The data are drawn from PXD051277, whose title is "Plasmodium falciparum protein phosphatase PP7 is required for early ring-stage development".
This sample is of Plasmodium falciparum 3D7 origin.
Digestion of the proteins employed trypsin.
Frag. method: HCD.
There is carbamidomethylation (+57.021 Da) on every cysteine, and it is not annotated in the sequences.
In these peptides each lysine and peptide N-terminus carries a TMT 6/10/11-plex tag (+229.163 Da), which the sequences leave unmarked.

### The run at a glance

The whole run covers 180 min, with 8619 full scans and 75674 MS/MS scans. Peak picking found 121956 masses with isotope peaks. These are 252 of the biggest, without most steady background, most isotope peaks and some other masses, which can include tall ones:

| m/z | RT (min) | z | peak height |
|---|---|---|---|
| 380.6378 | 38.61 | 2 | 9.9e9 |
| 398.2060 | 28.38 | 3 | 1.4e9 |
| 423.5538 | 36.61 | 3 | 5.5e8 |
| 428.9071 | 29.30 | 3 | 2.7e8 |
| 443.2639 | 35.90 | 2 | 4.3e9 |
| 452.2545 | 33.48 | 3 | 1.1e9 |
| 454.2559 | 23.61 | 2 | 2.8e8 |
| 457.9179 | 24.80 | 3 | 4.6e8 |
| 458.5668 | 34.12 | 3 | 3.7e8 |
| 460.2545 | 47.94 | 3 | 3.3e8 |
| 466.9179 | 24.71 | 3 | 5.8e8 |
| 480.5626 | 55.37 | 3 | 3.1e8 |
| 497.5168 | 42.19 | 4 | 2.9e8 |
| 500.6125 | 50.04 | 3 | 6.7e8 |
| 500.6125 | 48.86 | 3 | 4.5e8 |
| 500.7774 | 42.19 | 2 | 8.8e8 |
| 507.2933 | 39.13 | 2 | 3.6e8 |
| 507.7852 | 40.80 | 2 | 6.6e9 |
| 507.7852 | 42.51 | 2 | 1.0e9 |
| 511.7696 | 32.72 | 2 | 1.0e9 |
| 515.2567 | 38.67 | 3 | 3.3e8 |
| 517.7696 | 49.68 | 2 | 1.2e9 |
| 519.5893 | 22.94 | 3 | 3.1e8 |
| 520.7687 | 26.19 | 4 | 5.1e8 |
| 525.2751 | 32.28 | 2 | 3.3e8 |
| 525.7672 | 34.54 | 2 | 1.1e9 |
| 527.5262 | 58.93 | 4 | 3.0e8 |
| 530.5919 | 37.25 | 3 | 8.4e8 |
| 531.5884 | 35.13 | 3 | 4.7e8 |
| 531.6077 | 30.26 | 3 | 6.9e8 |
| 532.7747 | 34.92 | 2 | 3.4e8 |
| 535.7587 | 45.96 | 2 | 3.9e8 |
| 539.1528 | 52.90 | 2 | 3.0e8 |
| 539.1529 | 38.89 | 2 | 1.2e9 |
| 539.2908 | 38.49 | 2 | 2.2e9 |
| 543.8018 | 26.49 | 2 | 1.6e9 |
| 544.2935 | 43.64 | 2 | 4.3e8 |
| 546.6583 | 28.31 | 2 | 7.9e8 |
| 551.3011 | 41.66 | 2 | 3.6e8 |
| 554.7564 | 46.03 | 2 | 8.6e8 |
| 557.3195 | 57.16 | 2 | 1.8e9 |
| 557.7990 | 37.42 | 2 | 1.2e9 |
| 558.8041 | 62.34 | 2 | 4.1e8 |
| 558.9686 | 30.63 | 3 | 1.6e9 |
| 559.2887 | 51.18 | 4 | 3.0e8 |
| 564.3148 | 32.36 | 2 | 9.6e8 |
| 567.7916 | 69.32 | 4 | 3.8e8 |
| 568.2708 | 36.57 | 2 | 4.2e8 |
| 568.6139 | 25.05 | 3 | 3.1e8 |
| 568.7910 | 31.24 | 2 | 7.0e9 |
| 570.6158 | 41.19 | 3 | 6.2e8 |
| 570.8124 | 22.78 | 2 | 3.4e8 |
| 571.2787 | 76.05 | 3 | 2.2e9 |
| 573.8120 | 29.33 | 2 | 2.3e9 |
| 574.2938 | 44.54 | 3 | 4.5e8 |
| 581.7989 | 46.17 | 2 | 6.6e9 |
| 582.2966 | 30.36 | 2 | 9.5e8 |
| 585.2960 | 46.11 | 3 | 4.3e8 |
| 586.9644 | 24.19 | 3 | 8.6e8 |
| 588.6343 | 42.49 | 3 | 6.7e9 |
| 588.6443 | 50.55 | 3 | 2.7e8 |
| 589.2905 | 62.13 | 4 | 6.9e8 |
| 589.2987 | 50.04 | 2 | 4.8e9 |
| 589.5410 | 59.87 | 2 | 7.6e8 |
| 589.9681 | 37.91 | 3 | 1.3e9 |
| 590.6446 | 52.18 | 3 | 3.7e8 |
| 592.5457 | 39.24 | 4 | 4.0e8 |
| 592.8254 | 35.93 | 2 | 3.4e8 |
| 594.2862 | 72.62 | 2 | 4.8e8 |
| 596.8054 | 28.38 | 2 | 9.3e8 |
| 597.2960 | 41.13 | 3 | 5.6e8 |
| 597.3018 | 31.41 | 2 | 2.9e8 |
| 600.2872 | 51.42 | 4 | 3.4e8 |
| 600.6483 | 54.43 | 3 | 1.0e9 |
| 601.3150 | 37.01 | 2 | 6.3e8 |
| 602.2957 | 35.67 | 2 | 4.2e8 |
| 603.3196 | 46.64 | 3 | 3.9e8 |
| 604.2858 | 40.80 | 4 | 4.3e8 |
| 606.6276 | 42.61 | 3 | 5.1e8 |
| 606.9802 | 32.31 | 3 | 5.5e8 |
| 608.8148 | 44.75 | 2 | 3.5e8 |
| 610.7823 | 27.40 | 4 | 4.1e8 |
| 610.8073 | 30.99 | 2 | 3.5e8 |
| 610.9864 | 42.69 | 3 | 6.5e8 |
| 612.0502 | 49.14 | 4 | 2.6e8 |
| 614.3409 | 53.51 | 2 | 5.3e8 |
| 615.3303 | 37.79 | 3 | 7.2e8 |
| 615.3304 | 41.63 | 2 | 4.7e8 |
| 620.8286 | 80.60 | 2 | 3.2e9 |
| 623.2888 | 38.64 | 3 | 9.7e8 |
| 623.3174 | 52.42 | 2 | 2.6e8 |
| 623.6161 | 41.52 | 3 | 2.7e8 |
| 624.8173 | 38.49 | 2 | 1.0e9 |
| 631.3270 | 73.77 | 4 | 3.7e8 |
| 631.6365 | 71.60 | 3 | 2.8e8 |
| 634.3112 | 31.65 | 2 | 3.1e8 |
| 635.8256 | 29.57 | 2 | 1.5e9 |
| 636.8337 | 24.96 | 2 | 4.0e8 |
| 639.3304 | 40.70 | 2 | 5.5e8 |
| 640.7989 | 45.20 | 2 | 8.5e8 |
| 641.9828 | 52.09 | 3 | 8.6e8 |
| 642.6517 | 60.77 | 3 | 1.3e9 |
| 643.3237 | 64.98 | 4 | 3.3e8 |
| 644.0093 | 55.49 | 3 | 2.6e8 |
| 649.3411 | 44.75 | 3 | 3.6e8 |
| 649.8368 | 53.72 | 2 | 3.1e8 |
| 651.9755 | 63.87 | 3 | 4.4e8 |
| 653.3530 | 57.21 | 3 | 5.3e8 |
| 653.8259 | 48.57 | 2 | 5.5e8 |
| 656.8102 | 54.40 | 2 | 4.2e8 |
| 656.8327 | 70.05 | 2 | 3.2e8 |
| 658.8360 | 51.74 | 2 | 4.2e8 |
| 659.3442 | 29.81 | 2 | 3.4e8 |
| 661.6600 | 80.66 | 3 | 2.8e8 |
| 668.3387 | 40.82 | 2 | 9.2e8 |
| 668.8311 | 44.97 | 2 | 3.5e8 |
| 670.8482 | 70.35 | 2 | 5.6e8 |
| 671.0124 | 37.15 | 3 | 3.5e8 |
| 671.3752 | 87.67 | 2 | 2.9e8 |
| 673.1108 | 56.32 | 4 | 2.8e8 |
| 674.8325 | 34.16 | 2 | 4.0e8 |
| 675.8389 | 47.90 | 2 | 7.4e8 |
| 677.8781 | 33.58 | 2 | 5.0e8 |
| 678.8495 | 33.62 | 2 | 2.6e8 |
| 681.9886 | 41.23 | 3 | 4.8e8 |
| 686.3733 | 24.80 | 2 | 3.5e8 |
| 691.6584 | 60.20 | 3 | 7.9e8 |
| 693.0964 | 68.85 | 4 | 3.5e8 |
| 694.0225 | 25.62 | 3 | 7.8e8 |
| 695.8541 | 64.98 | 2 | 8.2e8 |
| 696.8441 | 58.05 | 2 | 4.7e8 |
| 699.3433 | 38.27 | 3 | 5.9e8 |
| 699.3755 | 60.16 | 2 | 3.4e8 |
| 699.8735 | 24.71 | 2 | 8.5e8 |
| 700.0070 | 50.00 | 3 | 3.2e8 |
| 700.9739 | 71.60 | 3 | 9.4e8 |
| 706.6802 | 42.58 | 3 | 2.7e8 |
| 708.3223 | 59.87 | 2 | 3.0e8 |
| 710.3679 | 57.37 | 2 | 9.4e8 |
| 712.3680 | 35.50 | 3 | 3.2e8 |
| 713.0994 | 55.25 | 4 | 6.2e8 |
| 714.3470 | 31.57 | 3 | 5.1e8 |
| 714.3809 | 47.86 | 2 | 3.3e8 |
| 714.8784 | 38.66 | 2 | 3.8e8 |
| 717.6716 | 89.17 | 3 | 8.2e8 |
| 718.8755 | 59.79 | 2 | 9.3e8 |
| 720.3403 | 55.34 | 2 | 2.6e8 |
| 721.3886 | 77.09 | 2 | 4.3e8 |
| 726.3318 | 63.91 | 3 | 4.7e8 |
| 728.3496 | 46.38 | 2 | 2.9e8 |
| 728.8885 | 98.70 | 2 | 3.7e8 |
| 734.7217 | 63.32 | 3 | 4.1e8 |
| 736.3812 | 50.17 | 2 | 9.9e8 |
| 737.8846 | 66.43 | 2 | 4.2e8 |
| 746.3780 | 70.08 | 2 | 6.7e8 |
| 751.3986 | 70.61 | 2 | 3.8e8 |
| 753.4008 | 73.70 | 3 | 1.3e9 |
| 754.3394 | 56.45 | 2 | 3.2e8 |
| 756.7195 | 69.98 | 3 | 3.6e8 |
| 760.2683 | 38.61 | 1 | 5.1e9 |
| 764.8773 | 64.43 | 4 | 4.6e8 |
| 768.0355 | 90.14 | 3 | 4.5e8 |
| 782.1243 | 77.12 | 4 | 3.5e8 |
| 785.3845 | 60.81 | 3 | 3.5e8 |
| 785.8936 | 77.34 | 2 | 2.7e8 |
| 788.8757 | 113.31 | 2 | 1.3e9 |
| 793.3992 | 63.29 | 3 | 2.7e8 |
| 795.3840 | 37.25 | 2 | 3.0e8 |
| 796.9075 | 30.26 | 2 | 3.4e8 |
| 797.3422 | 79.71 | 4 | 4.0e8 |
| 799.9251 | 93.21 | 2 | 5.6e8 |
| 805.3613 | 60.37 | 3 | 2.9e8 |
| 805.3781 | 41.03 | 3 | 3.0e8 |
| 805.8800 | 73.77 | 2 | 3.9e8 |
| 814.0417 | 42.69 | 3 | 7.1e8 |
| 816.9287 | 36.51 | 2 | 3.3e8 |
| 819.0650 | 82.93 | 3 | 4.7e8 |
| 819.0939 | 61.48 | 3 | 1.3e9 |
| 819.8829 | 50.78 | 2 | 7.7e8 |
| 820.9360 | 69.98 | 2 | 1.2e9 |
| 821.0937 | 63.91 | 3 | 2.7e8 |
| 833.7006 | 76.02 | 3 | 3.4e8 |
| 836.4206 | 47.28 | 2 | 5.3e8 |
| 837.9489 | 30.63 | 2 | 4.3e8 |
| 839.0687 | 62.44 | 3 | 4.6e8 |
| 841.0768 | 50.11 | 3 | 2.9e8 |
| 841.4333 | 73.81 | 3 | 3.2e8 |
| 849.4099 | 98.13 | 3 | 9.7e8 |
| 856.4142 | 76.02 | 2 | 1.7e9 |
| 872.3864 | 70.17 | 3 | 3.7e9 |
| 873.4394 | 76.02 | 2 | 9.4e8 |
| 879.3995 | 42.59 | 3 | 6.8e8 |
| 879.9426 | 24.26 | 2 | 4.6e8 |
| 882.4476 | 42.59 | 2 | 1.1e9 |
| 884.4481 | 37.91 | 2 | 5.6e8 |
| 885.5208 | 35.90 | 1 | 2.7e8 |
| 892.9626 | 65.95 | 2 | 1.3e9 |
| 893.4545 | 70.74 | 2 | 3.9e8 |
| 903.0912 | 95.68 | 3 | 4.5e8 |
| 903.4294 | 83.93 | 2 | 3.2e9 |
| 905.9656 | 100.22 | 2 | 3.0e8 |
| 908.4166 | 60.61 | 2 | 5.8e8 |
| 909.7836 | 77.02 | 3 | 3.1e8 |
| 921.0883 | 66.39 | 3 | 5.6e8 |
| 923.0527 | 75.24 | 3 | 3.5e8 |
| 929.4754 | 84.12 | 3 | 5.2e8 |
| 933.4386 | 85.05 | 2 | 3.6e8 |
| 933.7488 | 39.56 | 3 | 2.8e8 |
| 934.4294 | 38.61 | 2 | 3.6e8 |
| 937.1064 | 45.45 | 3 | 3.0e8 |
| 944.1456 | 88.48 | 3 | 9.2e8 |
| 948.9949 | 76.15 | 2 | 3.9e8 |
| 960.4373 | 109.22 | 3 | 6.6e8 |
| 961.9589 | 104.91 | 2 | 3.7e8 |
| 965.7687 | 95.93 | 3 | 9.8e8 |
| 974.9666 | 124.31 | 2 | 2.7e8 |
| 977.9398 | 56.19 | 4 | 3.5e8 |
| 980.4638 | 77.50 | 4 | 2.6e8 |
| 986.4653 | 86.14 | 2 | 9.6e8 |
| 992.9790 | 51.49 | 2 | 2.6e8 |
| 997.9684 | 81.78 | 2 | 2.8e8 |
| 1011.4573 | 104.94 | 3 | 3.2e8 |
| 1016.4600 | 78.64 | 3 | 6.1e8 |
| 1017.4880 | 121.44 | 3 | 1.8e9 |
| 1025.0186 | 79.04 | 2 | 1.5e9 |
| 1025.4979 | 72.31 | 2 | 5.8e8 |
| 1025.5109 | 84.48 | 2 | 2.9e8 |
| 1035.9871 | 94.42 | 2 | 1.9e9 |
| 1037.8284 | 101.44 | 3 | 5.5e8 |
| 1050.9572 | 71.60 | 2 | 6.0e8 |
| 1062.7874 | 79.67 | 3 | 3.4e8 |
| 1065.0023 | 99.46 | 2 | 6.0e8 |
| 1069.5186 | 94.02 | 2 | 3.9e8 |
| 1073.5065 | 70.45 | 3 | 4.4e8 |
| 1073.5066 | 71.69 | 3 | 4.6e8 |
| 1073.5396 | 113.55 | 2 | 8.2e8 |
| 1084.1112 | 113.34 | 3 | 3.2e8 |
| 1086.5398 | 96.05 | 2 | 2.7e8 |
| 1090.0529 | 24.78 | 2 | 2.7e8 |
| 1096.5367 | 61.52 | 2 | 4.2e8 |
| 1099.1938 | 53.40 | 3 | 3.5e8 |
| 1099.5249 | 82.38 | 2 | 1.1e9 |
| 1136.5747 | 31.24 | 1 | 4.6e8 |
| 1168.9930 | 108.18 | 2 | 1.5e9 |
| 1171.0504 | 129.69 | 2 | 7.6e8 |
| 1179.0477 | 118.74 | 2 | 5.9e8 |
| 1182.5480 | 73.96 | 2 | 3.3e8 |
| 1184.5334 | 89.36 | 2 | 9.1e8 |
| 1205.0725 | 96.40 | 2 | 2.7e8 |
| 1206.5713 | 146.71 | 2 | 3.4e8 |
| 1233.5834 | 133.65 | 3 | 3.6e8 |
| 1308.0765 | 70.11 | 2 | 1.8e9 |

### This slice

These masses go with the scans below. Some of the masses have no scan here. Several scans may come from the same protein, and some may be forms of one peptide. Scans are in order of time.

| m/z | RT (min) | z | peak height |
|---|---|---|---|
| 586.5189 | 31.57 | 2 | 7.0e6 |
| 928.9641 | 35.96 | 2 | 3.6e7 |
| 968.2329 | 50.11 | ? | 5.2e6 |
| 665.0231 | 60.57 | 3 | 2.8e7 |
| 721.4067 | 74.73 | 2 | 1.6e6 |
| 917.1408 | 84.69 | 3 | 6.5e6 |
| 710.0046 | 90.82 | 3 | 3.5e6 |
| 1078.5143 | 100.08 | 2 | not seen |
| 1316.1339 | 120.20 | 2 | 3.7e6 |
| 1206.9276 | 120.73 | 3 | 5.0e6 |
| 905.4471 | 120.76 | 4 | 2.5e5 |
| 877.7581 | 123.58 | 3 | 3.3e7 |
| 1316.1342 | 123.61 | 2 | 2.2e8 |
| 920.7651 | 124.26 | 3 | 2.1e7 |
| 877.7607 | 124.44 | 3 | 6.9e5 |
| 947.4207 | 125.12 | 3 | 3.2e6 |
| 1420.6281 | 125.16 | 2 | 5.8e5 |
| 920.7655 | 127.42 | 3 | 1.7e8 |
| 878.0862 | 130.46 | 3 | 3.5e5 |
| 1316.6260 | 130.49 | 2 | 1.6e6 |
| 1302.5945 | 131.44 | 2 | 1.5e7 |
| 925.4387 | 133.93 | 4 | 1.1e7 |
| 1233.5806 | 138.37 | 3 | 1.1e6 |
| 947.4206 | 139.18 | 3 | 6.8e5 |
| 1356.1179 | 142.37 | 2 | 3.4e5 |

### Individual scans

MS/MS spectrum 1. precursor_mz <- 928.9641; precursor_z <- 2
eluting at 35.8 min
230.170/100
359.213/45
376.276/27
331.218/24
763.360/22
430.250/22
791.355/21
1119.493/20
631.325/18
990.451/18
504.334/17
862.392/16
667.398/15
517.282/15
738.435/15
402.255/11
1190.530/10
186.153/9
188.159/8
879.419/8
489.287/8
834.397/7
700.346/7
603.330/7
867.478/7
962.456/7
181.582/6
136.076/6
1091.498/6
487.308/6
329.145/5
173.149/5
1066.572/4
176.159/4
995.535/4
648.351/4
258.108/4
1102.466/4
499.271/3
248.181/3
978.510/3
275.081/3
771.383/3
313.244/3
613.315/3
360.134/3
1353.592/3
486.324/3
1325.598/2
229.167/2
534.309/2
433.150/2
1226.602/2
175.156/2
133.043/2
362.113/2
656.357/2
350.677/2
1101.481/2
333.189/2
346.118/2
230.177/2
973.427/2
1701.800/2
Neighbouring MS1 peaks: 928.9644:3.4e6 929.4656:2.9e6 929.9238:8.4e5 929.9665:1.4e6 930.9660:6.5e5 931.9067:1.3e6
Labelled peaks: 133.043 immonium C(cam), 136.076 immonium Y, 230.170 cleaved tag, 258.108 internal QE, 275.081 internal NC, 329.145 internal AQE, 331.218 a1, 346.118 internal NCA, 359.213 b1, 360.134 internal CAQ, 362.113 internal SNC, 376.276 y1, 402.255 a2, 430.250 b2, 433.150 internal ASNC, 486.324 y2-H2O, 487.308 y2-NH3, 489.287 a3, 499.271 b3-H2O, 504.334 y2, 517.282 b3, 603.330 a4, 613.315 b4-H2O, 631.325 b4, 667.398 y3, 738.435 y4, 763.360 a5, 791.355 b5, 834.397 a6, 862.392 b6, 867.478 y5, 962.456 a7, 973.427 b7-NH3, 978.510 y6-NH3, 990.451 b7, 995.535 y6, 1066.572 y7, 1091.498 a8, 1101.481 b8-H2O, 1102.466 b8-NH3, 1119.493 b8, 1190.530 b9, 1226.602 y8, 1325.598 a10, 1353.592 b10
Sequence: EASNCAQEAYQK [99%]

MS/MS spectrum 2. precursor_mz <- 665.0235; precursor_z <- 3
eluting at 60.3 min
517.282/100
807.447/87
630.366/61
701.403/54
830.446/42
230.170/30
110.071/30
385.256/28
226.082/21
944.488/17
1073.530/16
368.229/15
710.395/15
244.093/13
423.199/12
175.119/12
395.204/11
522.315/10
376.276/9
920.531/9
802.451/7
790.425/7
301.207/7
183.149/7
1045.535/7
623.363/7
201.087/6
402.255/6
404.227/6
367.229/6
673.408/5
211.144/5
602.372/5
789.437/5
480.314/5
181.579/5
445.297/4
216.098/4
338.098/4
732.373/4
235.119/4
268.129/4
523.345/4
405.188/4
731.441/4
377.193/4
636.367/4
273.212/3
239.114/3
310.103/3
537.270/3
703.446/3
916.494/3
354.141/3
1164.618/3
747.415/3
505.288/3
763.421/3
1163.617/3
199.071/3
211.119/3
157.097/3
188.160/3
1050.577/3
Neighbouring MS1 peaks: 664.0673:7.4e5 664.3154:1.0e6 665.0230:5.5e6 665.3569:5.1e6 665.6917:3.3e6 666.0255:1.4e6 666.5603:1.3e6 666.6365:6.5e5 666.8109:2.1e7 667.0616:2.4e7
Labelled peaks: 110.071 immonium H, 175.119 y1, 183.149 internal LP-CO, 201.087 internal AE, 211.119 internal TH-CO, 211.144 internal LP, 216.098 internal EN-CO, 226.082 internal EN-H2O, 230.170 cleaved tag, 235.119 internal HP, 239.114 internal TH, 244.093 internal EN, 273.212 a1, 301.207 b1, 368.229 y3-NH3, 385.256 y3, 402.255 b2, 404.227 y7(2+), 423.199 internal PSTH, 505.288 y4-NH3, 517.282 b3, 522.315 y4, 602.372 a4, 623.363 y5, 630.366 b4, 673.408 a5, 701.403 b5, 710.395 y6, 789.437 y7-H2O, 790.425 y7-NH3, 802.451 a6, 807.447 y7, 830.446 b6, 916.494 a7, 920.531 y8, 944.488 b7, 1045.535 a8, 1073.530 b8, 1163.617 y10, 1164.618 y10 M+1
Sequence: ATDIAENELPSTHPIR [99%]

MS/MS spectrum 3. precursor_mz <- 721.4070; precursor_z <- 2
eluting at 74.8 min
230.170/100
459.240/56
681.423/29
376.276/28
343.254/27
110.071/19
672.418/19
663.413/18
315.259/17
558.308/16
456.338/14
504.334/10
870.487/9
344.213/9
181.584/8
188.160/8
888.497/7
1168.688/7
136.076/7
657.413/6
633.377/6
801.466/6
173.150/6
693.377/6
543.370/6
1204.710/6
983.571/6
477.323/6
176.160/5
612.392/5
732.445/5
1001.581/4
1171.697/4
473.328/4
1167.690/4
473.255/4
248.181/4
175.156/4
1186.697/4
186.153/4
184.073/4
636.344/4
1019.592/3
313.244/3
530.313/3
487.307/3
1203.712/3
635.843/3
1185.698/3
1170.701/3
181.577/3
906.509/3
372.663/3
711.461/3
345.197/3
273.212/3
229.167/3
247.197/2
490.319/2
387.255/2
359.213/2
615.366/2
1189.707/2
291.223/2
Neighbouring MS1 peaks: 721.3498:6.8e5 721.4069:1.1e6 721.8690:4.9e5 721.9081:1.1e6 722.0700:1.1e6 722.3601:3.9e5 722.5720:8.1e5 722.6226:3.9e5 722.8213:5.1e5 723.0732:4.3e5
Labelled peaks: 230.170 cleaved tag, 315.259 a1, 343.254 b1, 376.276 y1, 456.338 b2, 487.307 y2-NH3, 504.334 y2, 543.370 b3, 612.392 b4-H3PO4, 615.366 y3-H2O, 633.377 y3, 672.418 prec-H3PO4(2+), 711.461 b5-H3PO4, 732.445 y4, 801.466 y5-H3PO4, 888.497 y6-H3PO4, 1001.581 y7-H3PO4
Sequence: IISS[Phospho]VEQK [99%]

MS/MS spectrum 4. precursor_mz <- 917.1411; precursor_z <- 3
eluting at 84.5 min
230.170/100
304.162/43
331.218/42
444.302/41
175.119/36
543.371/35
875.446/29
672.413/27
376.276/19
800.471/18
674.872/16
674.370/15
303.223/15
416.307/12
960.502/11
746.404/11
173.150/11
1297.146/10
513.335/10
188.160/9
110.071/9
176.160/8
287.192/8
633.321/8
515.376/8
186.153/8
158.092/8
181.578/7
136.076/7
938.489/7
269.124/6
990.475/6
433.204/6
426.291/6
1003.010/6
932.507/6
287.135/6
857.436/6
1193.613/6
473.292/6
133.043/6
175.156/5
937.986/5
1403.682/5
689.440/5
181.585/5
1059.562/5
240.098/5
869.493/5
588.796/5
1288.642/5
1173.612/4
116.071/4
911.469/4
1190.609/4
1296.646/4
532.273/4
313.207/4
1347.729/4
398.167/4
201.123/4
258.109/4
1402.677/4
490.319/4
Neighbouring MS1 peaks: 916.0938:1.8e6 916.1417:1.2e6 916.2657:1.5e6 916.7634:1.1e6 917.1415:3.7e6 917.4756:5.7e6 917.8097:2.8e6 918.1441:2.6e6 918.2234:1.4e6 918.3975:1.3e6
Labelled peaks: 133.043 immonium C(cam), 158.092 y1-NH3, 175.119 y1, 201.123 internal TV, 230.170 cleaved tag, 240.098 internal EQ-H2O, 258.109 internal EQ, 287.135 y2-NH3, 303.223 a1, 304.162 y2, 331.218 b1, 416.307 a2, 426.291 b2-H2O, 433.204 y3, 444.302 b2, 473.292 internal DK, 515.376 a3, 532.273 y4, 543.371 b3, 633.321 y5, 672.413 b4, 674.370 y9(2+), 674.872 y9(2+) M+1, 746.404 y6, 800.471 b5, 857.436 y7-H2O, 875.446 y7, 911.469 prec-NH3(3+), 932.507 a6, 937.986 b12(2+), 938.489 b12(2+) M+1, 960.502 b6, 990.475 y8, 1059.562 b7, 1173.612 b8, 1347.729 y9, 1402.677 b10, 1403.682 b10 M+1
Sequence: TLVEQCVNNDKDELTVEER [99%]

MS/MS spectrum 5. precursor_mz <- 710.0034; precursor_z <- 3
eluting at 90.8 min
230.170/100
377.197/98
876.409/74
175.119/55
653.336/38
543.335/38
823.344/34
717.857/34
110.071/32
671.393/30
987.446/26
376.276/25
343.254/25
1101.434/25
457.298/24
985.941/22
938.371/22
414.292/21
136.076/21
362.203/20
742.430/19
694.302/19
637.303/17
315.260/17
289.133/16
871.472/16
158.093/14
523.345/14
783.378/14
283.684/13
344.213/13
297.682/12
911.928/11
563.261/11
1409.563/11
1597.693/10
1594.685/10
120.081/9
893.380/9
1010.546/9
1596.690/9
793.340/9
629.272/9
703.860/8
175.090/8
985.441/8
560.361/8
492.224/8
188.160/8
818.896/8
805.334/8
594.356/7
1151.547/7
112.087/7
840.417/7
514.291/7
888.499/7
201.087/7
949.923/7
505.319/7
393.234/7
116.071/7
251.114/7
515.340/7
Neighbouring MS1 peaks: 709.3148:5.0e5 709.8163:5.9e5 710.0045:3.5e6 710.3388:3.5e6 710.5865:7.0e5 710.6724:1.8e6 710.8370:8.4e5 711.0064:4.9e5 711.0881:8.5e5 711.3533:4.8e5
Labelled peaks: 112.087 immonium R-NH3, 136.076 immonium Y, 158.093 y1-NH3, 175.119 y1, 201.087 internal AE, 230.170 cleaved tag, 289.133 y2-NH3, 315.260 a1, 343.254 b1, 377.197 y3, 414.292 b2, 492.224 y4, 514.291 b7(2+), 515.340 a3, 543.335 b3, 563.261 y5, 629.272 y10(2+), 653.336 b9(2+), 671.393 b4, 694.302 y6, 717.857 b10(2+), 742.430 b5, 783.378 b11(2+), 793.340 y13(2+), 805.334 y7-H2O, 818.896 b12(2+), 823.344 y7, 871.472 b6, 876.409 b13(2+), 893.380 y15(2+), 911.928 b14(2+), 938.371 y8, 1010.546 b7-NH3, 1101.434 y9
Sequence: LAEQAERYDEMADAMR [99%]

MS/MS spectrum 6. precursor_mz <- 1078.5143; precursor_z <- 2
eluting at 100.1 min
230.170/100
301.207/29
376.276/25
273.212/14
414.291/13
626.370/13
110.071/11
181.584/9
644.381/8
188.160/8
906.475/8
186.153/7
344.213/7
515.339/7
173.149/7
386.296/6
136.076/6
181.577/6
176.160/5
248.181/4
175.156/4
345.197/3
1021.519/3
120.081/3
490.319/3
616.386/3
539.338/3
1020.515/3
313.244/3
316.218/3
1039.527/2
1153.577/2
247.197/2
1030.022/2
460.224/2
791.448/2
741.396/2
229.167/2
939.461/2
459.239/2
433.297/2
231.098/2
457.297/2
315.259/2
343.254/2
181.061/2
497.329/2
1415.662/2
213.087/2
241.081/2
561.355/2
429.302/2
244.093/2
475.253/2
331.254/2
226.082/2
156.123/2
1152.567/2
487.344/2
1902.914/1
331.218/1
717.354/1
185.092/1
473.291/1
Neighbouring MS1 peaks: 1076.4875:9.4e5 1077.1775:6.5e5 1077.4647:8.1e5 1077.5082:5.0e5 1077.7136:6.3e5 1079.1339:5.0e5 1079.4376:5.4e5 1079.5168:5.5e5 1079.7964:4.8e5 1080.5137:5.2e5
Labelled peaks: 120.081 immonium F, 136.076 immonium Y, 230.170 cleaved tag, 273.212 a1, 301.207 b1, 376.276 y1, 386.296 a2, 414.291 b2, 487.344 a3, 497.329 b3-H2O, 515.339 b3, 539.338 y2, 616.386 a4, 626.370 y3, 644.381 b4, 741.396 y4, 791.448 b5, 906.475 b6, 939.461 y6-H3PO4, 1020.515 b7, 1021.519 b7 M+1, 1152.567 y8-H3PO4
Sequence: AITEFDNVS[Phospho]EDSYK [99%]

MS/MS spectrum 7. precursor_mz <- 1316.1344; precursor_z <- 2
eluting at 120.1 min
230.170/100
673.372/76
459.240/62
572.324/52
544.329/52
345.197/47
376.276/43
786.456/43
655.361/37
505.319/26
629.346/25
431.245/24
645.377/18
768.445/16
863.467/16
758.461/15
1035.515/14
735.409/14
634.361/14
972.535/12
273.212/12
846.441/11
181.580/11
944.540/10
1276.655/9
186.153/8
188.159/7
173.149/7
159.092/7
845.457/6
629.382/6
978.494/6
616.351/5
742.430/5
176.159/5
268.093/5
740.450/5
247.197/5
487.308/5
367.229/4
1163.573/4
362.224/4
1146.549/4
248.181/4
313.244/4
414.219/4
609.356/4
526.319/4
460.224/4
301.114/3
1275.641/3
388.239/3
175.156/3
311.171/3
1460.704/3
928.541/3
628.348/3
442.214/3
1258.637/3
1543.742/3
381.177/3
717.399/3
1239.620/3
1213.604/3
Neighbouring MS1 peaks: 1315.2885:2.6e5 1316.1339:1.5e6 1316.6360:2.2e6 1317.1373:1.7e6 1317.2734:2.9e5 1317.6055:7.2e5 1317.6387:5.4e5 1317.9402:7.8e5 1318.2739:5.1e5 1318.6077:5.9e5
Labelled peaks: 159.092 immonium W, 230.170 cleaved tag, 301.114 internal QGD, 345.197 b1, 376.276 y1, 431.245 a2, 442.214 b2-NH3, 459.240 b2, 487.308 y2-H2O, 505.319 y2, 544.329 a3, 572.324 b3, 616.351 y3-H2O, 634.361 y3, 645.377 a4, 655.361 b4-H2O, 673.372 b4, 717.399 y4-H2O, 735.409 y4, 758.461 a5, 768.445 b5-H2O, 786.456 b5, 845.457 y5-H2O, 846.441 y5-NH3, 863.467 y5, 944.540 a6, 972.535 b6, 978.494 y6, 1035.515 y7, 1146.549 y8-NH3, 1163.573 y8, 1258.637 y9-H2O, 1276.655 y9, 1460.704 y11-H3PO4
Sequence: DNLTLWTS[Phospho]DLQGDQTEEK [65%]; DNLTLWT[Phospho]SDLQGDQTEEK [30%]
The site of the modification is ambiguous.

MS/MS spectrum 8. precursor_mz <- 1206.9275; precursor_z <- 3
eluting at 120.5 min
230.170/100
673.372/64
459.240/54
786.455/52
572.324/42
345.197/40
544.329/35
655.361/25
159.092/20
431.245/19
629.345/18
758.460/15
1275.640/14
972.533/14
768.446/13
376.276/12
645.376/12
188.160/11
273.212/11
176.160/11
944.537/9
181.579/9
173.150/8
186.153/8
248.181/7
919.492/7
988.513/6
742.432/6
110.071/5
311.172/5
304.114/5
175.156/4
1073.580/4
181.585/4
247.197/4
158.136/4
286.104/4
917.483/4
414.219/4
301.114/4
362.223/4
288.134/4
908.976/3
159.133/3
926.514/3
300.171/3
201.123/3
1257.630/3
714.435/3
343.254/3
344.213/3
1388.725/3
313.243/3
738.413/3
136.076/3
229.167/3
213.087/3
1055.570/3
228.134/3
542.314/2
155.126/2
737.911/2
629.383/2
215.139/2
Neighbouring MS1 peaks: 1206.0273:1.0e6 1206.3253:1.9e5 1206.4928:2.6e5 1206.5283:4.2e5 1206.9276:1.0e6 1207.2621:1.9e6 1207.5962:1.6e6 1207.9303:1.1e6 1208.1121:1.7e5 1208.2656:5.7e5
Labelled peaks: 159.092 immonium W, 215.139 internal LT, 228.134 internal NL, 230.170 cleaved tag, 286.104 internal TSD-H2O, 288.134 internal WT, 300.171 internal LW, 301.114 internal QGD, 304.114 internal TSD, 345.197 b1, 431.245 a2, 459.240 b2, 544.329 a3, 572.324 b3, 645.376 a4, 655.361 b4-H2O, 673.372 b4, 737.911 y9-H3PO4(2+), 738.413 y9-H3PO4(2+) M+1, 758.460 a5, 768.446 b5-H2O, 786.455 b5, 919.492 y6, 944.537 a6, 972.533 b6, 988.513 y7-H3PO4, 1055.570 b7-H2O, 1073.580 b7, 1257.630 b9-H2O, 1275.640 b9, 1388.725 b10
Sequence: DNLTLWTSDLQGDQTEEKS[Phospho]KDEGLE [95%]

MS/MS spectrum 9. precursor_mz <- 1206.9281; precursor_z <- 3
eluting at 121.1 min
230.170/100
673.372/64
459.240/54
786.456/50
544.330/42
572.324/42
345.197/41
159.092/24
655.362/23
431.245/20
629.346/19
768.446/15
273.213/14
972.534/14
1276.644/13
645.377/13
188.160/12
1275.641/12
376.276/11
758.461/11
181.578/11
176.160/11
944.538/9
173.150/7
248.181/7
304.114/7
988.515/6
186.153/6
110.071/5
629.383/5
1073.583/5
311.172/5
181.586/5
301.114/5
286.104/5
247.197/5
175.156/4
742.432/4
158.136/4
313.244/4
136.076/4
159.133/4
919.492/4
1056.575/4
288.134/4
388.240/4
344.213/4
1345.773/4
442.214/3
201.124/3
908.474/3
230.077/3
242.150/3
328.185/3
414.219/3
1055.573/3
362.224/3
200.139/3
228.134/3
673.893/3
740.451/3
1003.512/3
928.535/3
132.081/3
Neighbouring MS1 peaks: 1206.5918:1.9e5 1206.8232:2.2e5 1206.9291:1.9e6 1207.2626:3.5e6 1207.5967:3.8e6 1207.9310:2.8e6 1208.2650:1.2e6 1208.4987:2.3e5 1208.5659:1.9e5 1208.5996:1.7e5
Same precursor as scan 8. Recurring here: that scan's b2, b3, b4, b5, b6, b7, b9 and y6.
Labelled peaks: 159.092 immonium W, 200.139 internal NL-CO, 228.134 internal NL, 230.170 cleaved tag, 242.150 internal LQ, 286.104 internal TSD-H2O, 288.134 internal WT, 301.114 internal QGD, 304.114 internal TSD, 345.197 b1, 431.245 a2, 442.214 b2-NH3, 459.240 b2, 544.330 a3, 572.324 b3, 645.377 a4, 655.362 b4-H2O, 673.372 b4, 758.461 a5, 768.446 b5-H2O, 786.456 b5, 919.492 y6, 944.538 a6, 972.534 b6, 988.515 y7-H3PO4, 1055.573 b7-H2O, 1056.575 b7-H2O M+1, 1073.583 b7, 1275.641 b9, 1276.644 b9 M+1, 1345.773 y8-H3PO4
Sequence: DNLTLWTSDLQGDQTEEKS[Phospho]KDEGLE [85%]

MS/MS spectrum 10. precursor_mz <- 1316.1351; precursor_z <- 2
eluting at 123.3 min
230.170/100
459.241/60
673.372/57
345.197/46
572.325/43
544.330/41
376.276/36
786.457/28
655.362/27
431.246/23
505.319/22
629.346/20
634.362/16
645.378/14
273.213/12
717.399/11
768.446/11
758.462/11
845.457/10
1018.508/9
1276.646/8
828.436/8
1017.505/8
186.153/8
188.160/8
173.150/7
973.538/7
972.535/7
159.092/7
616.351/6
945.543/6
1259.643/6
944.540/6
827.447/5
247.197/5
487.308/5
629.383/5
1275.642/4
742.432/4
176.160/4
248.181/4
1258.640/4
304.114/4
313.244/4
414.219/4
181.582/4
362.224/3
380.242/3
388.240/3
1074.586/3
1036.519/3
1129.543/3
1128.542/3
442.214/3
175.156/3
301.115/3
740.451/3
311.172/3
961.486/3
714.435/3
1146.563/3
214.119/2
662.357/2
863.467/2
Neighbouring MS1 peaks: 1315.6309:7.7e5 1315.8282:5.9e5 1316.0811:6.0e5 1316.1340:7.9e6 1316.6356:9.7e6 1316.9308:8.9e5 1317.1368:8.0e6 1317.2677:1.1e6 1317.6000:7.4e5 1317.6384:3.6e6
Compared with scan 8, this peptide measures about 987.51 Da lighter. Recurring here: that scan's b1, b2, b3, b4, b5, b6 and b9.
Labelled peaks: 159.092 immonium W, 230.170 cleaved tag, 301.115 internal QGD, 304.114 internal TSD, 345.197 b1, 376.276 y1, 431.246 a2, 442.214 b2-NH3, 459.241 b2, 487.308 y2-H2O, 505.319 y2, 544.330 a3, 572.325 b3, 616.351 y3-H2O, 634.362 y3, 645.378 a4, 655.362 b4-H2O, 673.372 b4, 717.399 y4-H3PO4, 758.462 a5, 768.446 b5-H2O, 786.457 b5, 845.457 y5-H3PO4, 944.540 a6, 945.543 a6 M+1, 972.535 b6, 973.538 b6 M+1, 1017.505 y7-H3PO4, 1018.508 y7-H3PO4 M+1, 1275.642 b9
Sequence: DNLTLWTSDLQGDQT[Phospho]EEK [95%]

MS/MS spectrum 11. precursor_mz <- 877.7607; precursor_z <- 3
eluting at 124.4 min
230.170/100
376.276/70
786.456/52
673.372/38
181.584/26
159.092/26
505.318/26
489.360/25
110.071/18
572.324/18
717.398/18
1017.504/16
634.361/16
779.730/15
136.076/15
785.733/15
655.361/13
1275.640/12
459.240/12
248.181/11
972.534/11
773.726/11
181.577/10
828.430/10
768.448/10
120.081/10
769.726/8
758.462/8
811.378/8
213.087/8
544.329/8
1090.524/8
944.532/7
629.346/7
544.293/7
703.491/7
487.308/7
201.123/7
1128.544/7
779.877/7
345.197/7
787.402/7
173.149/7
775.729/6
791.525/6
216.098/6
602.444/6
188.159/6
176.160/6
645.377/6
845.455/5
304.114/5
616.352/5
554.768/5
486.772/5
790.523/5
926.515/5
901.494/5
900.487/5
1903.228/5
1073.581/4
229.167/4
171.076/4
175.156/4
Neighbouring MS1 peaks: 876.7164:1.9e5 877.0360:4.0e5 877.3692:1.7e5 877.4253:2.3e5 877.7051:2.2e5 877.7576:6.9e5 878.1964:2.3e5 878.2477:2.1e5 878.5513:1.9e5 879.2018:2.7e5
Same neutral mass as scan 10, in a different charge state. The peaks in common include that scan's b3, b4, b5, b6, b9, y1, y2 and y3.
Labelled peaks: 159.092 immonium W, 230.170 cleaved tag, 304.114 internal TSD, 345.197 b1, 376.276 y1, 459.240 b2, 487.308 y2-H2O, 505.318 y2, 544.329 a3, 572.324 b3, 616.352 y3-H2O, 634.361 y3, 645.377 a4, 655.361 b4-H2O, 673.372 b4, 717.398 y4-H3PO4, 758.462 a5, 768.448 b5-H2O, 786.456 b5, 845.455 y5-H3PO4, 972.534 b6, 1017.504 y7-H3PO4, 1073.581 b7, 1275.640 b9
Sequence: DNLTLWTSDLQGDQT[Phospho]EEK [99%]

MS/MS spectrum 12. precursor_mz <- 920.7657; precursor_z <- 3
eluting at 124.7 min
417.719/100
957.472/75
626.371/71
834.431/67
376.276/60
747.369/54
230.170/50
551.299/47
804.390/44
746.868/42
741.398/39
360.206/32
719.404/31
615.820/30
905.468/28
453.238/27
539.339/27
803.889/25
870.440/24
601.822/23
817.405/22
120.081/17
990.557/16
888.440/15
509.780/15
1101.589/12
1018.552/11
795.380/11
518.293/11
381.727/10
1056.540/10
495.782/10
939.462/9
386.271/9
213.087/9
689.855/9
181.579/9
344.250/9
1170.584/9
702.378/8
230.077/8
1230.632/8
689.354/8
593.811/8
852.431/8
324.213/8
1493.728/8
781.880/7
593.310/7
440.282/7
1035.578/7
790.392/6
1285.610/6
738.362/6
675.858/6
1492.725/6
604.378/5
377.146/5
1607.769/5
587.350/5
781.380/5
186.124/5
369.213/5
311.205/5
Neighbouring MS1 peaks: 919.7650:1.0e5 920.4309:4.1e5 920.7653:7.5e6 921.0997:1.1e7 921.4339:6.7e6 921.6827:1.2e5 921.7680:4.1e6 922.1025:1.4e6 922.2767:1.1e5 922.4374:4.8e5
Relative to scan 6, the neutral mass is about 604.26 Da heavier. Shared peaks include scan 6's y1, y2, y3 and y4. Moved by the same mass: scan 6's b1 to 905.468 (b6 here), b2 to 1018.552 (b7 here).
Labelled peaks: 120.081 immonium F, 230.077 internal DN, 230.170 cleaved tag, 360.206 b4(2+), 376.276 y1, 377.146 internal FDN, 386.271 b1, 417.719 b5(2+), 440.282 b2-NH3, 453.238 b6(2+), 509.780 b7(2+), 539.339 y2, 551.299 b8-H3PO4(2+), 587.350 b3-NH3, 604.378 b3, 615.820 b9-H3PO4(2+), 626.371 y3, 689.354 b10-H3PO4(2+), 689.855 b10-H3PO4(2+) M+1, 702.378 b4-NH3, 719.404 b4, 741.398 y4, 746.868 b11-H3PO4(2+), 747.369 b11-H3PO4(2+) M+1, 803.889 b12-H3PO4(2+), 804.390 b12-H3PO4(2+) M+1, 817.405 b5-NH3, 834.431 b5, 852.431 y5-H2O, 870.440 y5, 888.440 b6-NH3, 905.468 b6, 939.462 y6-H2O, 957.472 y6, 990.557 a7, 1018.552 b7, 1056.540 y7, 1101.589 b8-H3PO4, 1170.584 y8, 1230.632 b9-H3PO4, 1285.610 y9, 1492.725 b11-H3PO4, 1493.728 b11-H3PO4 M+1
Sequence: RAFDDAIT[Phospho]EFDNVSEDSYK [99%]

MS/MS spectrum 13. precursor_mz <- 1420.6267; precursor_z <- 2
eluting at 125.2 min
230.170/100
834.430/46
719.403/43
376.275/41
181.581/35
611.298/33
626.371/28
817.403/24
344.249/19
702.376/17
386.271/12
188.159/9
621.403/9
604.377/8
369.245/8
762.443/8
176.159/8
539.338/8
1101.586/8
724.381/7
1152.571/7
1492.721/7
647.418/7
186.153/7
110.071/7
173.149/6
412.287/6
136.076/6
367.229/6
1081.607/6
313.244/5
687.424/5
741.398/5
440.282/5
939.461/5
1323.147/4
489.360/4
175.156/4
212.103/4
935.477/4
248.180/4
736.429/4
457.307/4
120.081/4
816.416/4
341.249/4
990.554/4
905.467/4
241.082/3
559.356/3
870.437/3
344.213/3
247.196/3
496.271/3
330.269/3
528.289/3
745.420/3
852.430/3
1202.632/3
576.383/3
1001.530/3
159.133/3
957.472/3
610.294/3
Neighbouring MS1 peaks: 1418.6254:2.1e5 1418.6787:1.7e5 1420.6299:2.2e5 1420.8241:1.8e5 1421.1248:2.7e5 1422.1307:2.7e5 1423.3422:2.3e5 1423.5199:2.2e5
Relative to scan 12, the neutral mass is about 79.96 Da heavier. The peaks in common include that scan's b4, b5, b6, y1, y2, y3, y4 and y5.
Labelled peaks: 120.081 immonium F, 136.076 immonium Y, 230.170 cleaved tag, 376.275 y1, 386.271 b1, 440.282 b2-NH3, 457.307 b2, 539.338 y2, 576.383 a3, 604.377 b3, 626.371 y3, 702.376 b4-NH3, 719.403 b4, 741.398 y4, 816.416 b5-H2O, 817.403 b5-NH3, 834.430 b5, 852.430 y5-H2O, 870.437 y5, 905.467 b6, 939.461 y6-H3PO4, 1001.530 b7-NH3, 1101.586 b8-H3PO4, 1152.571 y8-H3PO4, 1492.721 b11-H3PO4
Sequence: RAFDDAIT[Phospho]EFDNVS[Phospho]EDSYK [99%]

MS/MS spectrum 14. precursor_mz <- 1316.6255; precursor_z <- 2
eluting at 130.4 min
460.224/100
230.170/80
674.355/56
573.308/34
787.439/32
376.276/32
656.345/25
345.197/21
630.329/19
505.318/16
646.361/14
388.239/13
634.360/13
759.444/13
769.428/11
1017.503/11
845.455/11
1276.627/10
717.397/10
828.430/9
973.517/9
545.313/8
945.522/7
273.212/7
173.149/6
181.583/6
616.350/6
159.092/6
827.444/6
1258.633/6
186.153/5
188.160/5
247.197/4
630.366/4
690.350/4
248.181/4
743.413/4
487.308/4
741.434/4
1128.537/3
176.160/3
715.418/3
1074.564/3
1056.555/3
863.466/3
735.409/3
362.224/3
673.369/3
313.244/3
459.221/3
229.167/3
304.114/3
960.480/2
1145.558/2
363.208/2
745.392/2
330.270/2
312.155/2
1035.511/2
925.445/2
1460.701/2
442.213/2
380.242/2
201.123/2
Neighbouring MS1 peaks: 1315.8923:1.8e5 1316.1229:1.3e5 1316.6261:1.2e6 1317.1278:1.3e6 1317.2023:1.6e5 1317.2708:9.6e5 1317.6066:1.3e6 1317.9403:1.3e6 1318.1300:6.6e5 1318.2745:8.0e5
Compared with scan 11, the neutral mass is about 0.98 Da heavier. The peaks in common include that scan's b1, y1, y2 and y3. Moved by the same mass: scan 11's b2 to 460.224, b3 to 573.308, b4 to 674.355, b5 to 787.439, b6 to 973.517.
Labelled peaks: 159.092 immonium W, 230.170 cleaved tag, 345.197 b1, 376.276 y1, 442.213 b2-H2O, 460.224 b2, 487.308 y2-H2O, 505.318 y2, 545.313 a3, 573.308 b3, 616.350 y3-H2O, 634.360 y3, 646.361 a4, 656.345 b4-H2O, 674.355 b4, 717.397 y4-H2O, 735.409 y4, 759.444 a5, 769.428 b5-H2O, 787.439 b5, 845.455 y5-H2O, 863.466 y5, 945.522 a6, 960.480 y6-H2O, 973.517 b6, 1017.503 y7-H2O, 1035.511 y7, 1056.555 b7-H3PO4, 1145.558 y8-H2O, 1460.701 y11-H2O
Sequence: DN[Deamidated]LTLWT[Phospho]SDLQGDQTEEK [90%]

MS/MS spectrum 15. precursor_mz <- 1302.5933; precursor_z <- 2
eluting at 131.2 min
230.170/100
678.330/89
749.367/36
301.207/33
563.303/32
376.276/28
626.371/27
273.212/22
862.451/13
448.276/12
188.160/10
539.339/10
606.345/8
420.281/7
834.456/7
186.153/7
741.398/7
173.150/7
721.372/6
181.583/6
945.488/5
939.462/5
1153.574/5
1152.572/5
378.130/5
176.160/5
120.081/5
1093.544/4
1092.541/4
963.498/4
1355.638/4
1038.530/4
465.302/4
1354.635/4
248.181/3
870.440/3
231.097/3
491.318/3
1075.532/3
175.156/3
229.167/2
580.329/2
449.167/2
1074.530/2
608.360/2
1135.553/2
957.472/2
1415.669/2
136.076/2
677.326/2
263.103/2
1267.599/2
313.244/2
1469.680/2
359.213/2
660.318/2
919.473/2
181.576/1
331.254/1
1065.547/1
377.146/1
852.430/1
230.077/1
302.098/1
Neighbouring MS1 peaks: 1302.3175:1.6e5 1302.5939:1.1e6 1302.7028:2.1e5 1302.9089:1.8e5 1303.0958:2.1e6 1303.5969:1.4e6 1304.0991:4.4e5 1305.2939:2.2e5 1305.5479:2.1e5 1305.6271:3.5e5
Against scan 12, this peptide measures about 156.10 Da lighter. The peaks in common include scan 12's y1, y2, y3, y4 and y5. Shifted by that mass: scan 12's b3 to 448.276 (b2 here), b4 to 563.303 (b3 here), b5 to 678.330 (b4 here), b6 to 749.367 (b5 here), b7 to 862.451 (b6 here).
Labelled peaks: 120.081 immonium F, 136.076 immonium Y, 230.077 internal DN, 230.170 cleaved tag, 231.097 internal TE, 263.103 internal FD, 273.212 a1, 301.207 b1, 302.098 internal DDA, 376.276 y1, 377.146 internal FDN, 378.130 internal FDD, 420.281 a2, 448.276 b2, 449.167 internal FDDA, 539.339 y2, 563.303 b3, 608.360 y3-H2O, 626.371 y3, 660.318 b4-H2O, 678.330 b4, 721.372 a5, 741.398 y4, 749.367 b5, 834.456 a6, 852.430 y5-H2O, 862.451 b6, 870.440 y5, 939.462 y6-H3PO4, 945.488 b7-H2O, 963.498 b7, 1038.530 y7-H3PO4, 1074.530 b8-H2O, 1075.532 b8-H2O M+1, 1092.541 b8, 1093.544 b8 M+1, 1152.572 y8-H3PO4, 1153.574 y8-H3PO4 M+1, 1267.599 y9-H3PO4, 1354.635 b10, 1355.638 b10 M+1
Sequence: AFDDAITEFDNVS[Phospho]EDSYK [99%]

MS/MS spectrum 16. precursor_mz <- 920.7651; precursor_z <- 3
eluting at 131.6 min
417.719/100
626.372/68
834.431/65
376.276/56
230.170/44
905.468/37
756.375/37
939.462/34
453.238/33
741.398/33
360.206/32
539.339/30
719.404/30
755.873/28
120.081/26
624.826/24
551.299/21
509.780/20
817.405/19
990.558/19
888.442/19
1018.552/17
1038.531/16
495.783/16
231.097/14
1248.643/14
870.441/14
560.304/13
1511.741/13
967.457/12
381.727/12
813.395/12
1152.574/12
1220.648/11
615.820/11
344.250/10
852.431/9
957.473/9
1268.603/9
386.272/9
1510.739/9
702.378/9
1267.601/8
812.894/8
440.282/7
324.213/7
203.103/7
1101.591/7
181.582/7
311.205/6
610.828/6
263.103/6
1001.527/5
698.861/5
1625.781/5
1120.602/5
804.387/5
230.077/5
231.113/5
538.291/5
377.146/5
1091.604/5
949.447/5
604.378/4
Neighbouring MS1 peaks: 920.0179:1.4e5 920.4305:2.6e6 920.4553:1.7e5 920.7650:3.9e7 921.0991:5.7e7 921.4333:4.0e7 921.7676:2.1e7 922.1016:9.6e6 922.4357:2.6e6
Same precursor as scan 12, but 7 min later. A modification may sit on another residue here, which would move the fragments between the two sites. The peaks in common include that scan's b6(2+), b7, b7(2+), y1, y2, y3, y4 and y5.
Labelled peaks: 120.081 immonium F, 203.103 internal TE-CO, 230.077 internal DN, 230.170 cleaved tag, 231.097 internal TE, 263.103 internal FD, 360.206 b4(2+), 376.276 y1, 377.146 internal FDN, 386.272 b1, 417.719 b5(2+), 440.282 b2-NH3, 453.238 b6(2+), 509.780 b7(2+), 539.339 y2, 551.299 b8-H2O(2+), 560.304 b8(2+), 604.378 b3, 615.820 b9-H2O(2+), 624.826 b9(2+), 626.372 y3, 702.378 b4-NH3, 719.404 b4, 741.398 y4, 755.873 b11(2+), 756.375 b11(2+) M+1, 804.387 b12-NH3(2+), 812.894 b12(2+), 813.395 b12(2+) M+1, 817.405 b5-NH3, 834.431 b5, 852.431 y5-H2O, 870.441 y5, 888.442 b6-NH3, 905.468 b6, 939.462 y6-H3PO4, 990.558 a7, 1001.527 b7-NH3, 1018.552 b7, 1038.531 y7-H3PO4, 1101.591 b8-H2O, 1152.574 y8-H3PO4, 1220.648 a9, 1248.643 b9, 1267.601 y9-H3PO4, 1268.603 y9-H3PO4 M+1, 1510.739 b11, 1511.741 b11 M+1
Sequence: RAFDDAITEFDNVS[Phospho]EDSYK [99%]

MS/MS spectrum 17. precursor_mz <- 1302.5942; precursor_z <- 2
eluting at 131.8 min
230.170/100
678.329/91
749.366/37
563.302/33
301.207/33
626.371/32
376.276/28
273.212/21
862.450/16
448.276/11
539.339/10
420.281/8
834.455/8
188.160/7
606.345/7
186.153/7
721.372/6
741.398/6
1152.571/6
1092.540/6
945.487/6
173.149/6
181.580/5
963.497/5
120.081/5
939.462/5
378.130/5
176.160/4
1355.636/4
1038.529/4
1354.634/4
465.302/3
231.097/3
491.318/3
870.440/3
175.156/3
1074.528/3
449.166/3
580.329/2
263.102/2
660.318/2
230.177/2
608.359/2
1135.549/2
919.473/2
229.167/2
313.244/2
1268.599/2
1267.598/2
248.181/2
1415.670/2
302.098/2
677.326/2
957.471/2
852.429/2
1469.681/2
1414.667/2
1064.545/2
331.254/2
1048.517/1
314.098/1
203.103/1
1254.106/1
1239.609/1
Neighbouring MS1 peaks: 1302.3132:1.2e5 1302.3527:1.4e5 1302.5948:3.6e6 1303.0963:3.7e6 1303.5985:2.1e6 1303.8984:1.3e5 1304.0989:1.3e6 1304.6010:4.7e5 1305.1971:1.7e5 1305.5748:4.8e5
The same precursor as scan 15. Shared peaks include scan 15's b7, b8, b10, y1, y2, y3, y4 and y5.
Labelled peaks: 120.081 immonium F, 203.103 internal TE-CO, 230.170 cleaved tag, 231.097 internal TE, 263.102 internal FD, 273.212 a1, 301.207 b1, 302.098 internal DDA, 376.276 y1, 378.130 internal FDD, 420.281 a2, 448.276 b2, 449.166 internal FDDA, 539.339 y2, 563.302 b3, 608.359 y3-H2O, 626.371 y3, 660.318 b4-H2O, 678.329 b4, 721.372 a5, 741.398 y4, 749.366 b5, 834.455 a6, 852.429 y5-H2O, 862.450 b6, 870.440 y5, 939.462 y6-H3PO4, 945.487 b7-H2O, 963.497 b7, 1038.529 y7-H3PO4, 1064.545 a8, 1074.528 b8-H2O, 1092.540 b8, 1152.571 y8-H3PO4, 1239.609 b9, 1267.598 y9-H3PO4, 1268.599 y9-H3PO4 M+1, 1354.634 b10, 1355.636 b10 M+1, 1414.667 y10-H3PO4, 1415.670 y10-H3PO4 M+1
Sequence: AFDDAITEFDNVS[Phospho]EDSYK [99%]

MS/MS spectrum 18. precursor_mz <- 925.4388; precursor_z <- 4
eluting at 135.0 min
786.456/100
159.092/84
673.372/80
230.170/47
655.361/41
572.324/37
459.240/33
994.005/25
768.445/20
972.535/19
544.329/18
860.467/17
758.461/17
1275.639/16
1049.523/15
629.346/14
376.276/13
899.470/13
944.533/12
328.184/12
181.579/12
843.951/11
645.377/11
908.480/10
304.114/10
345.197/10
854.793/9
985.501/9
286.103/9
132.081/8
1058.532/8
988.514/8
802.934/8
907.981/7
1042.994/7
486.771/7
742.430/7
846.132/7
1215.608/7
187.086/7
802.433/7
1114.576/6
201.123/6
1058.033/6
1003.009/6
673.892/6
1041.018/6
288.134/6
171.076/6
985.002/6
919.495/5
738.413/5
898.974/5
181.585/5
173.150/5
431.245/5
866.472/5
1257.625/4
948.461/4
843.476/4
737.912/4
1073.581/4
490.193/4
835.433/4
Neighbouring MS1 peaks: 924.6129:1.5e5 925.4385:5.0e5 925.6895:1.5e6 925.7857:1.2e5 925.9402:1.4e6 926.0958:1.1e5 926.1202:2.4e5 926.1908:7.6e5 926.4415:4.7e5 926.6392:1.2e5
Relative to scan 9, this peptide measures about 79.96 Da heavier. Recurring here: scan 9's b2, b3, b4, b5, b6, b7, b9 and y6.
Labelled peaks: 159.092 immonium W, 230.170 cleaved tag, 286.103 internal TSD-H2O, 288.134 internal WT, 304.114 internal TSD, 345.197 b1, 431.245 a2, 459.240 b2, 490.193 internal WTSD, 544.329 a3, 572.324 b3, 645.377 a4, 655.361 b4-H2O, 673.372 b4, 737.912 y9-H3PO4(2+), 738.413 y9-H3PO4(2+) M+1, 758.461 a5, 768.445 b5-H2O, 786.456 b5, 802.433 y10-H3PO4(2+), 802.934 y10-H3PO4(2+) M+1, 919.495 y6, 972.535 b6, 988.514 y7-H3PO4, 1042.994 y14-H3PO4(2+), 1073.581 b7, 1257.625 b9-H2O, 1275.639 b9
Sequence: DNLTLWTSDLQGDQT[Phospho]EEKS[Phospho]KDEGLE [90%]; DNLTLWTS[Phospho]DLQGDQTEEKS[Phospho]KDEGLE [5%]
The site of the modification is ambiguous.

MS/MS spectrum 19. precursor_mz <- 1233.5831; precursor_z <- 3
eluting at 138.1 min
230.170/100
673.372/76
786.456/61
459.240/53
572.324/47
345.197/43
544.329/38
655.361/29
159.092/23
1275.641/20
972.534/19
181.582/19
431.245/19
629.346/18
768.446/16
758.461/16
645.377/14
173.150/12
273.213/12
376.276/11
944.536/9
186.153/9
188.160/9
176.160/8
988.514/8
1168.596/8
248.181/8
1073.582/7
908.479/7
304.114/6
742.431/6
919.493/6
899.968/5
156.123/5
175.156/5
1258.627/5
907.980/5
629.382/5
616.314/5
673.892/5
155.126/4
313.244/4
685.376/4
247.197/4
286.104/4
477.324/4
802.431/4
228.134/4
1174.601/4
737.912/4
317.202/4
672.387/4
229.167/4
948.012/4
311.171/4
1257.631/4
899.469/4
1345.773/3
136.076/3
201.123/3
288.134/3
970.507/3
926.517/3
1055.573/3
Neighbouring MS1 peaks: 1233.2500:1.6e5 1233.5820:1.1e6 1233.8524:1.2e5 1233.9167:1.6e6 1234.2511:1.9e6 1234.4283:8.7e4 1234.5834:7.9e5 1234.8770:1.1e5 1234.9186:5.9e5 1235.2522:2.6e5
Same neutral mass as scan 18, at another charge, but 3 min later. Shared peaks include scan 18's b2, b3, b4, b5, b6, b7, b9 and y6.
Labelled peaks: 159.092 immonium W, 228.134 internal NL, 230.170 cleaved tag, 286.104 internal TSD-H2O, 288.134 internal WT, 304.114 internal TSD, 317.202 a1, 345.197 b1, 431.245 a2, 459.240 b2, 544.329 a3, 572.324 b3, 645.377 a4, 655.361 b4-H2O, 673.372 b4, 737.912 y9-H3PO4(2+), 758.461 a5, 768.446 b5-H2O, 786.456 b5, 802.431 y10-H3PO4(2+), 919.493 y6, 944.536 a6, 972.534 b6, 988.514 y7-H3PO4, 1055.573 b7-H2O, 1073.582 b7, 1257.631 b9-H2O, 1258.627 b9-H2O M+1, 1275.641 b9, 1345.773 y8-H3PO4
Sequence: DNLTLWTSDLQGDQT[Phospho]EEKS[Phospho]KDEGLE [95%]

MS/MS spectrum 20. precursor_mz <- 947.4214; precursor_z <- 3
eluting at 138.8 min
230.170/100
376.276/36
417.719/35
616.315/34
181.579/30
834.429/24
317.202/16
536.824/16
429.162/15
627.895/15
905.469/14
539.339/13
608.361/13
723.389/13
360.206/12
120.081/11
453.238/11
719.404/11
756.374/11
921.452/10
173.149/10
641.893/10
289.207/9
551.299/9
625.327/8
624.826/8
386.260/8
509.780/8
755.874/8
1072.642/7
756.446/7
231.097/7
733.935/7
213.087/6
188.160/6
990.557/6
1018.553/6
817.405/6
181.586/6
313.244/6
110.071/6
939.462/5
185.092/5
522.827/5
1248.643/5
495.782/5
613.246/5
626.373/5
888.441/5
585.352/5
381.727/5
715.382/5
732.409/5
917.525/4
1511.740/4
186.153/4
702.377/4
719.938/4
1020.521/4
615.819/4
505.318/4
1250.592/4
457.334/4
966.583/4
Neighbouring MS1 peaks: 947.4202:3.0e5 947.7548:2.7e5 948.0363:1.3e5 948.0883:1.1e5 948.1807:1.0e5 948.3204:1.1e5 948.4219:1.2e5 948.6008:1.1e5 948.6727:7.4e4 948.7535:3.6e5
Same neutral mass as scan 13, in a different charge state, but 14 min later. A modification may sit on another residue here, which would move the fragments between the two sites. The peaks in common include that scan's b4, b5, b6, y1 and y2.
Labelled peaks: 120.081 immonium F, 213.087 internal TE-H2O, 230.170 cleaved tag, 231.097 internal TE, 360.206 b4(2+), 376.276 y1, 417.719 b5(2+), 453.238 b6(2+), 509.780 b7(2+), 539.339 y2, 551.299 b8-H2O(2+), 608.361 y3-H3PO4, 615.819 b9-H2O(2+), 616.315 b9-NH3(2+), 624.826 b9(2+), 625.327 b9(2+) M+1, 702.377 b4-NH3, 719.404 b4, 723.389 y4-H3PO4, 755.874 b11(2+), 756.374 b11(2+) M+1, 817.405 b5-NH3, 834.429 b5, 888.441 b6-NH3, 905.469 b6, 990.557 a7, 1018.553 b7, 1248.643 b9
Sequence: RAFDDAITEFDNVS[Phospho]EDS[Phospho]YK [65%]; RAFDDAIT[Phospho]EFDNVSEDS[Phospho]YK [25%]; RAFDDAIT[Phospho]EFDNVS[Phospho]EDSYK [5%]
The site of the modification is ambiguous.

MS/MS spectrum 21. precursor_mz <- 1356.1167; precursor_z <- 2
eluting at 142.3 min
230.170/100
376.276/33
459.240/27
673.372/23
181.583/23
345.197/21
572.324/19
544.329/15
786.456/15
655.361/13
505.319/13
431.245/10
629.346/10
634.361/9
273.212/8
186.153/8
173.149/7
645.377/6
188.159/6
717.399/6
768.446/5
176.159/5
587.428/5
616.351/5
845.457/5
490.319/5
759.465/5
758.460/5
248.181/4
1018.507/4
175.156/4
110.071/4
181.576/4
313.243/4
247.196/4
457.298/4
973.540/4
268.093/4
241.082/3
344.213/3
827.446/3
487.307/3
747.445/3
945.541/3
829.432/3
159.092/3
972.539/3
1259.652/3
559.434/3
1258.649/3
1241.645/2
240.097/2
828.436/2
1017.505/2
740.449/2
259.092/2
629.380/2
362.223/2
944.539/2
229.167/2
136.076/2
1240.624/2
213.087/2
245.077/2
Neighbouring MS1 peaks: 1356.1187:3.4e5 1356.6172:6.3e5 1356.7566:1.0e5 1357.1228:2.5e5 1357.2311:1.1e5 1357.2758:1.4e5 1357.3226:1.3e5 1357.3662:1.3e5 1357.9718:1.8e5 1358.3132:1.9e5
Compared with scan 11, this peptide measures about 79.96 Da heavier. The peaks in common include scan 11's b2, b3, b4, b5, b6, y1, y2 and y3.
Labelled peaks: 159.092 immonium W, 230.170 cleaved tag, 241.082 internal EE-H2O, 259.092 internal EE, 345.197 b1, 376.276 y1, 431.245 a2, 459.240 b2, 487.307 y2-H2O, 505.319 y2, 544.329 a3, 572.324 b3, 616.351 y3-H2O, 634.361 y3, 645.377 a4, 655.361 b4-H2O, 673.372 b4, 717.399 y4-H3PO4, 758.460 a5, 768.446 b5-H2O, 786.456 b5, 845.457 y5-H3PO4, 944.539 a6, 972.539 b6, 1017.505 y7-H3PO4, 1258.649 y9-H3PO4, 1259.652 y9-H3PO4 M+1
Sequence: DNLTLWT[Phospho]SDLQGDQT[Phospho]EEK [55%]; DNLTLWTS[Phospho]DLQGDQT[Phospho]EEK [45%]
The site of the modification is ambiguous.

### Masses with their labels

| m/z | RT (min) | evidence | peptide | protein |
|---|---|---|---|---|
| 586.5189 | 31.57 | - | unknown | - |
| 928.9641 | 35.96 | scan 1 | EASNCAQEAYQK | 14-3-3I |
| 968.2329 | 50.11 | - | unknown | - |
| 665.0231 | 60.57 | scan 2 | ATDIAENELPSTHPIR | 14-3-3I |
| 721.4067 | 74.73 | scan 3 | IISS[Phospho]VEQK | 14-3-3I |
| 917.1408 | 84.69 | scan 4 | TLVEQCVNNDKDELTVEER | 14-3-3I |
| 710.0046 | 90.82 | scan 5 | LAEQAERYDEMADAMR | 14-3-3I |
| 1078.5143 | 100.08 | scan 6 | AITEFDNVS[Phospho]EDSYK | 14-3-3I |
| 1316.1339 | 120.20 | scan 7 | DNLTLWTS[Phospho]DLQGDQTEEK (site uncertain) | 14-3-3I |
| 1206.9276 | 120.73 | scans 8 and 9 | DNLTLWTSDLQGDQTEEKS[Phospho]KDEGLE | 14-3-3I |
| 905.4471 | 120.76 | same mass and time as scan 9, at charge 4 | DNLTLWTSDLQGDQTEEKS[Phospho]KDEGLE | 14-3-3I |
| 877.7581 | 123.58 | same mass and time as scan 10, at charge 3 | DNLTLWTSDLQGDQT[Phospho]EEK | 14-3-3I |
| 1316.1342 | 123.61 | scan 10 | DNLTLWTSDLQGDQT[Phospho]EEK | 14-3-3I |
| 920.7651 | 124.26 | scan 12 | RAFDDAIT[Phospho]EFDNVSEDSYK | 14-3-3I |
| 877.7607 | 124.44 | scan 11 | DNLTLWTSDLQGDQT[Phospho]EEK | 14-3-3I |
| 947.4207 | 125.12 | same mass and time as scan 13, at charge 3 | RAFDDAIT[Phospho]EFDNVS[Phospho]EDSYK | 14-3-3I |
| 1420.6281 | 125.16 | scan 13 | RAFDDAIT[Phospho]EFDNVS[Phospho]EDSYK | 14-3-3I |
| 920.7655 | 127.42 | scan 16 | RAFDDAITEFDNVS[Phospho]EDSYK | 14-3-3I |
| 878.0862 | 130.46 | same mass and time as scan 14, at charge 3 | DN[Deamidated]LTLWT[Phospho]SDLQGDQTEEK | 14-3-3I |
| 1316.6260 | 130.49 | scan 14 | DN[Deamidated]LTLWT[Phospho]SDLQGDQTEEK | 14-3-3I |
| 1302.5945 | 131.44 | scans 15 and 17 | AFDDAITEFDNVS[Phospho]EDSYK | 14-3-3I |
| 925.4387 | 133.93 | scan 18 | DNLTLWTSDLQGDQT[Phospho]EEKS[Phospho]KDEGLE (site uncertain) | 14-3-3I |
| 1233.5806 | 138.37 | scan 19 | DNLTLWTSDLQGDQT[Phospho]EEKS[Phospho]KDEGLE | 14-3-3I |
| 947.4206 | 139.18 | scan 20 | RAFDDAITEFDNVS[Phospho]EDS[Phospho]YK (site uncertain) | 14-3-3I |
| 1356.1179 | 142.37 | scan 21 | DNLTLWT[Phospho]SDLQGDQT[Phospho]EEK (site uncertain) | 14-3-3I |

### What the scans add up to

- Scans 1, 2, 3, 4, 5, 6, 7, 8, 9, 10, 11, 12, 13, 14, 15, 16, 17, 18, 19, 20 and 21: 10 peptides of 14-3-3 protein I (14-3-3I, C0H4V6). These scans cover residues 20-54, 74-81, 155-182, 209-227 and 238-262 of its 262 residues.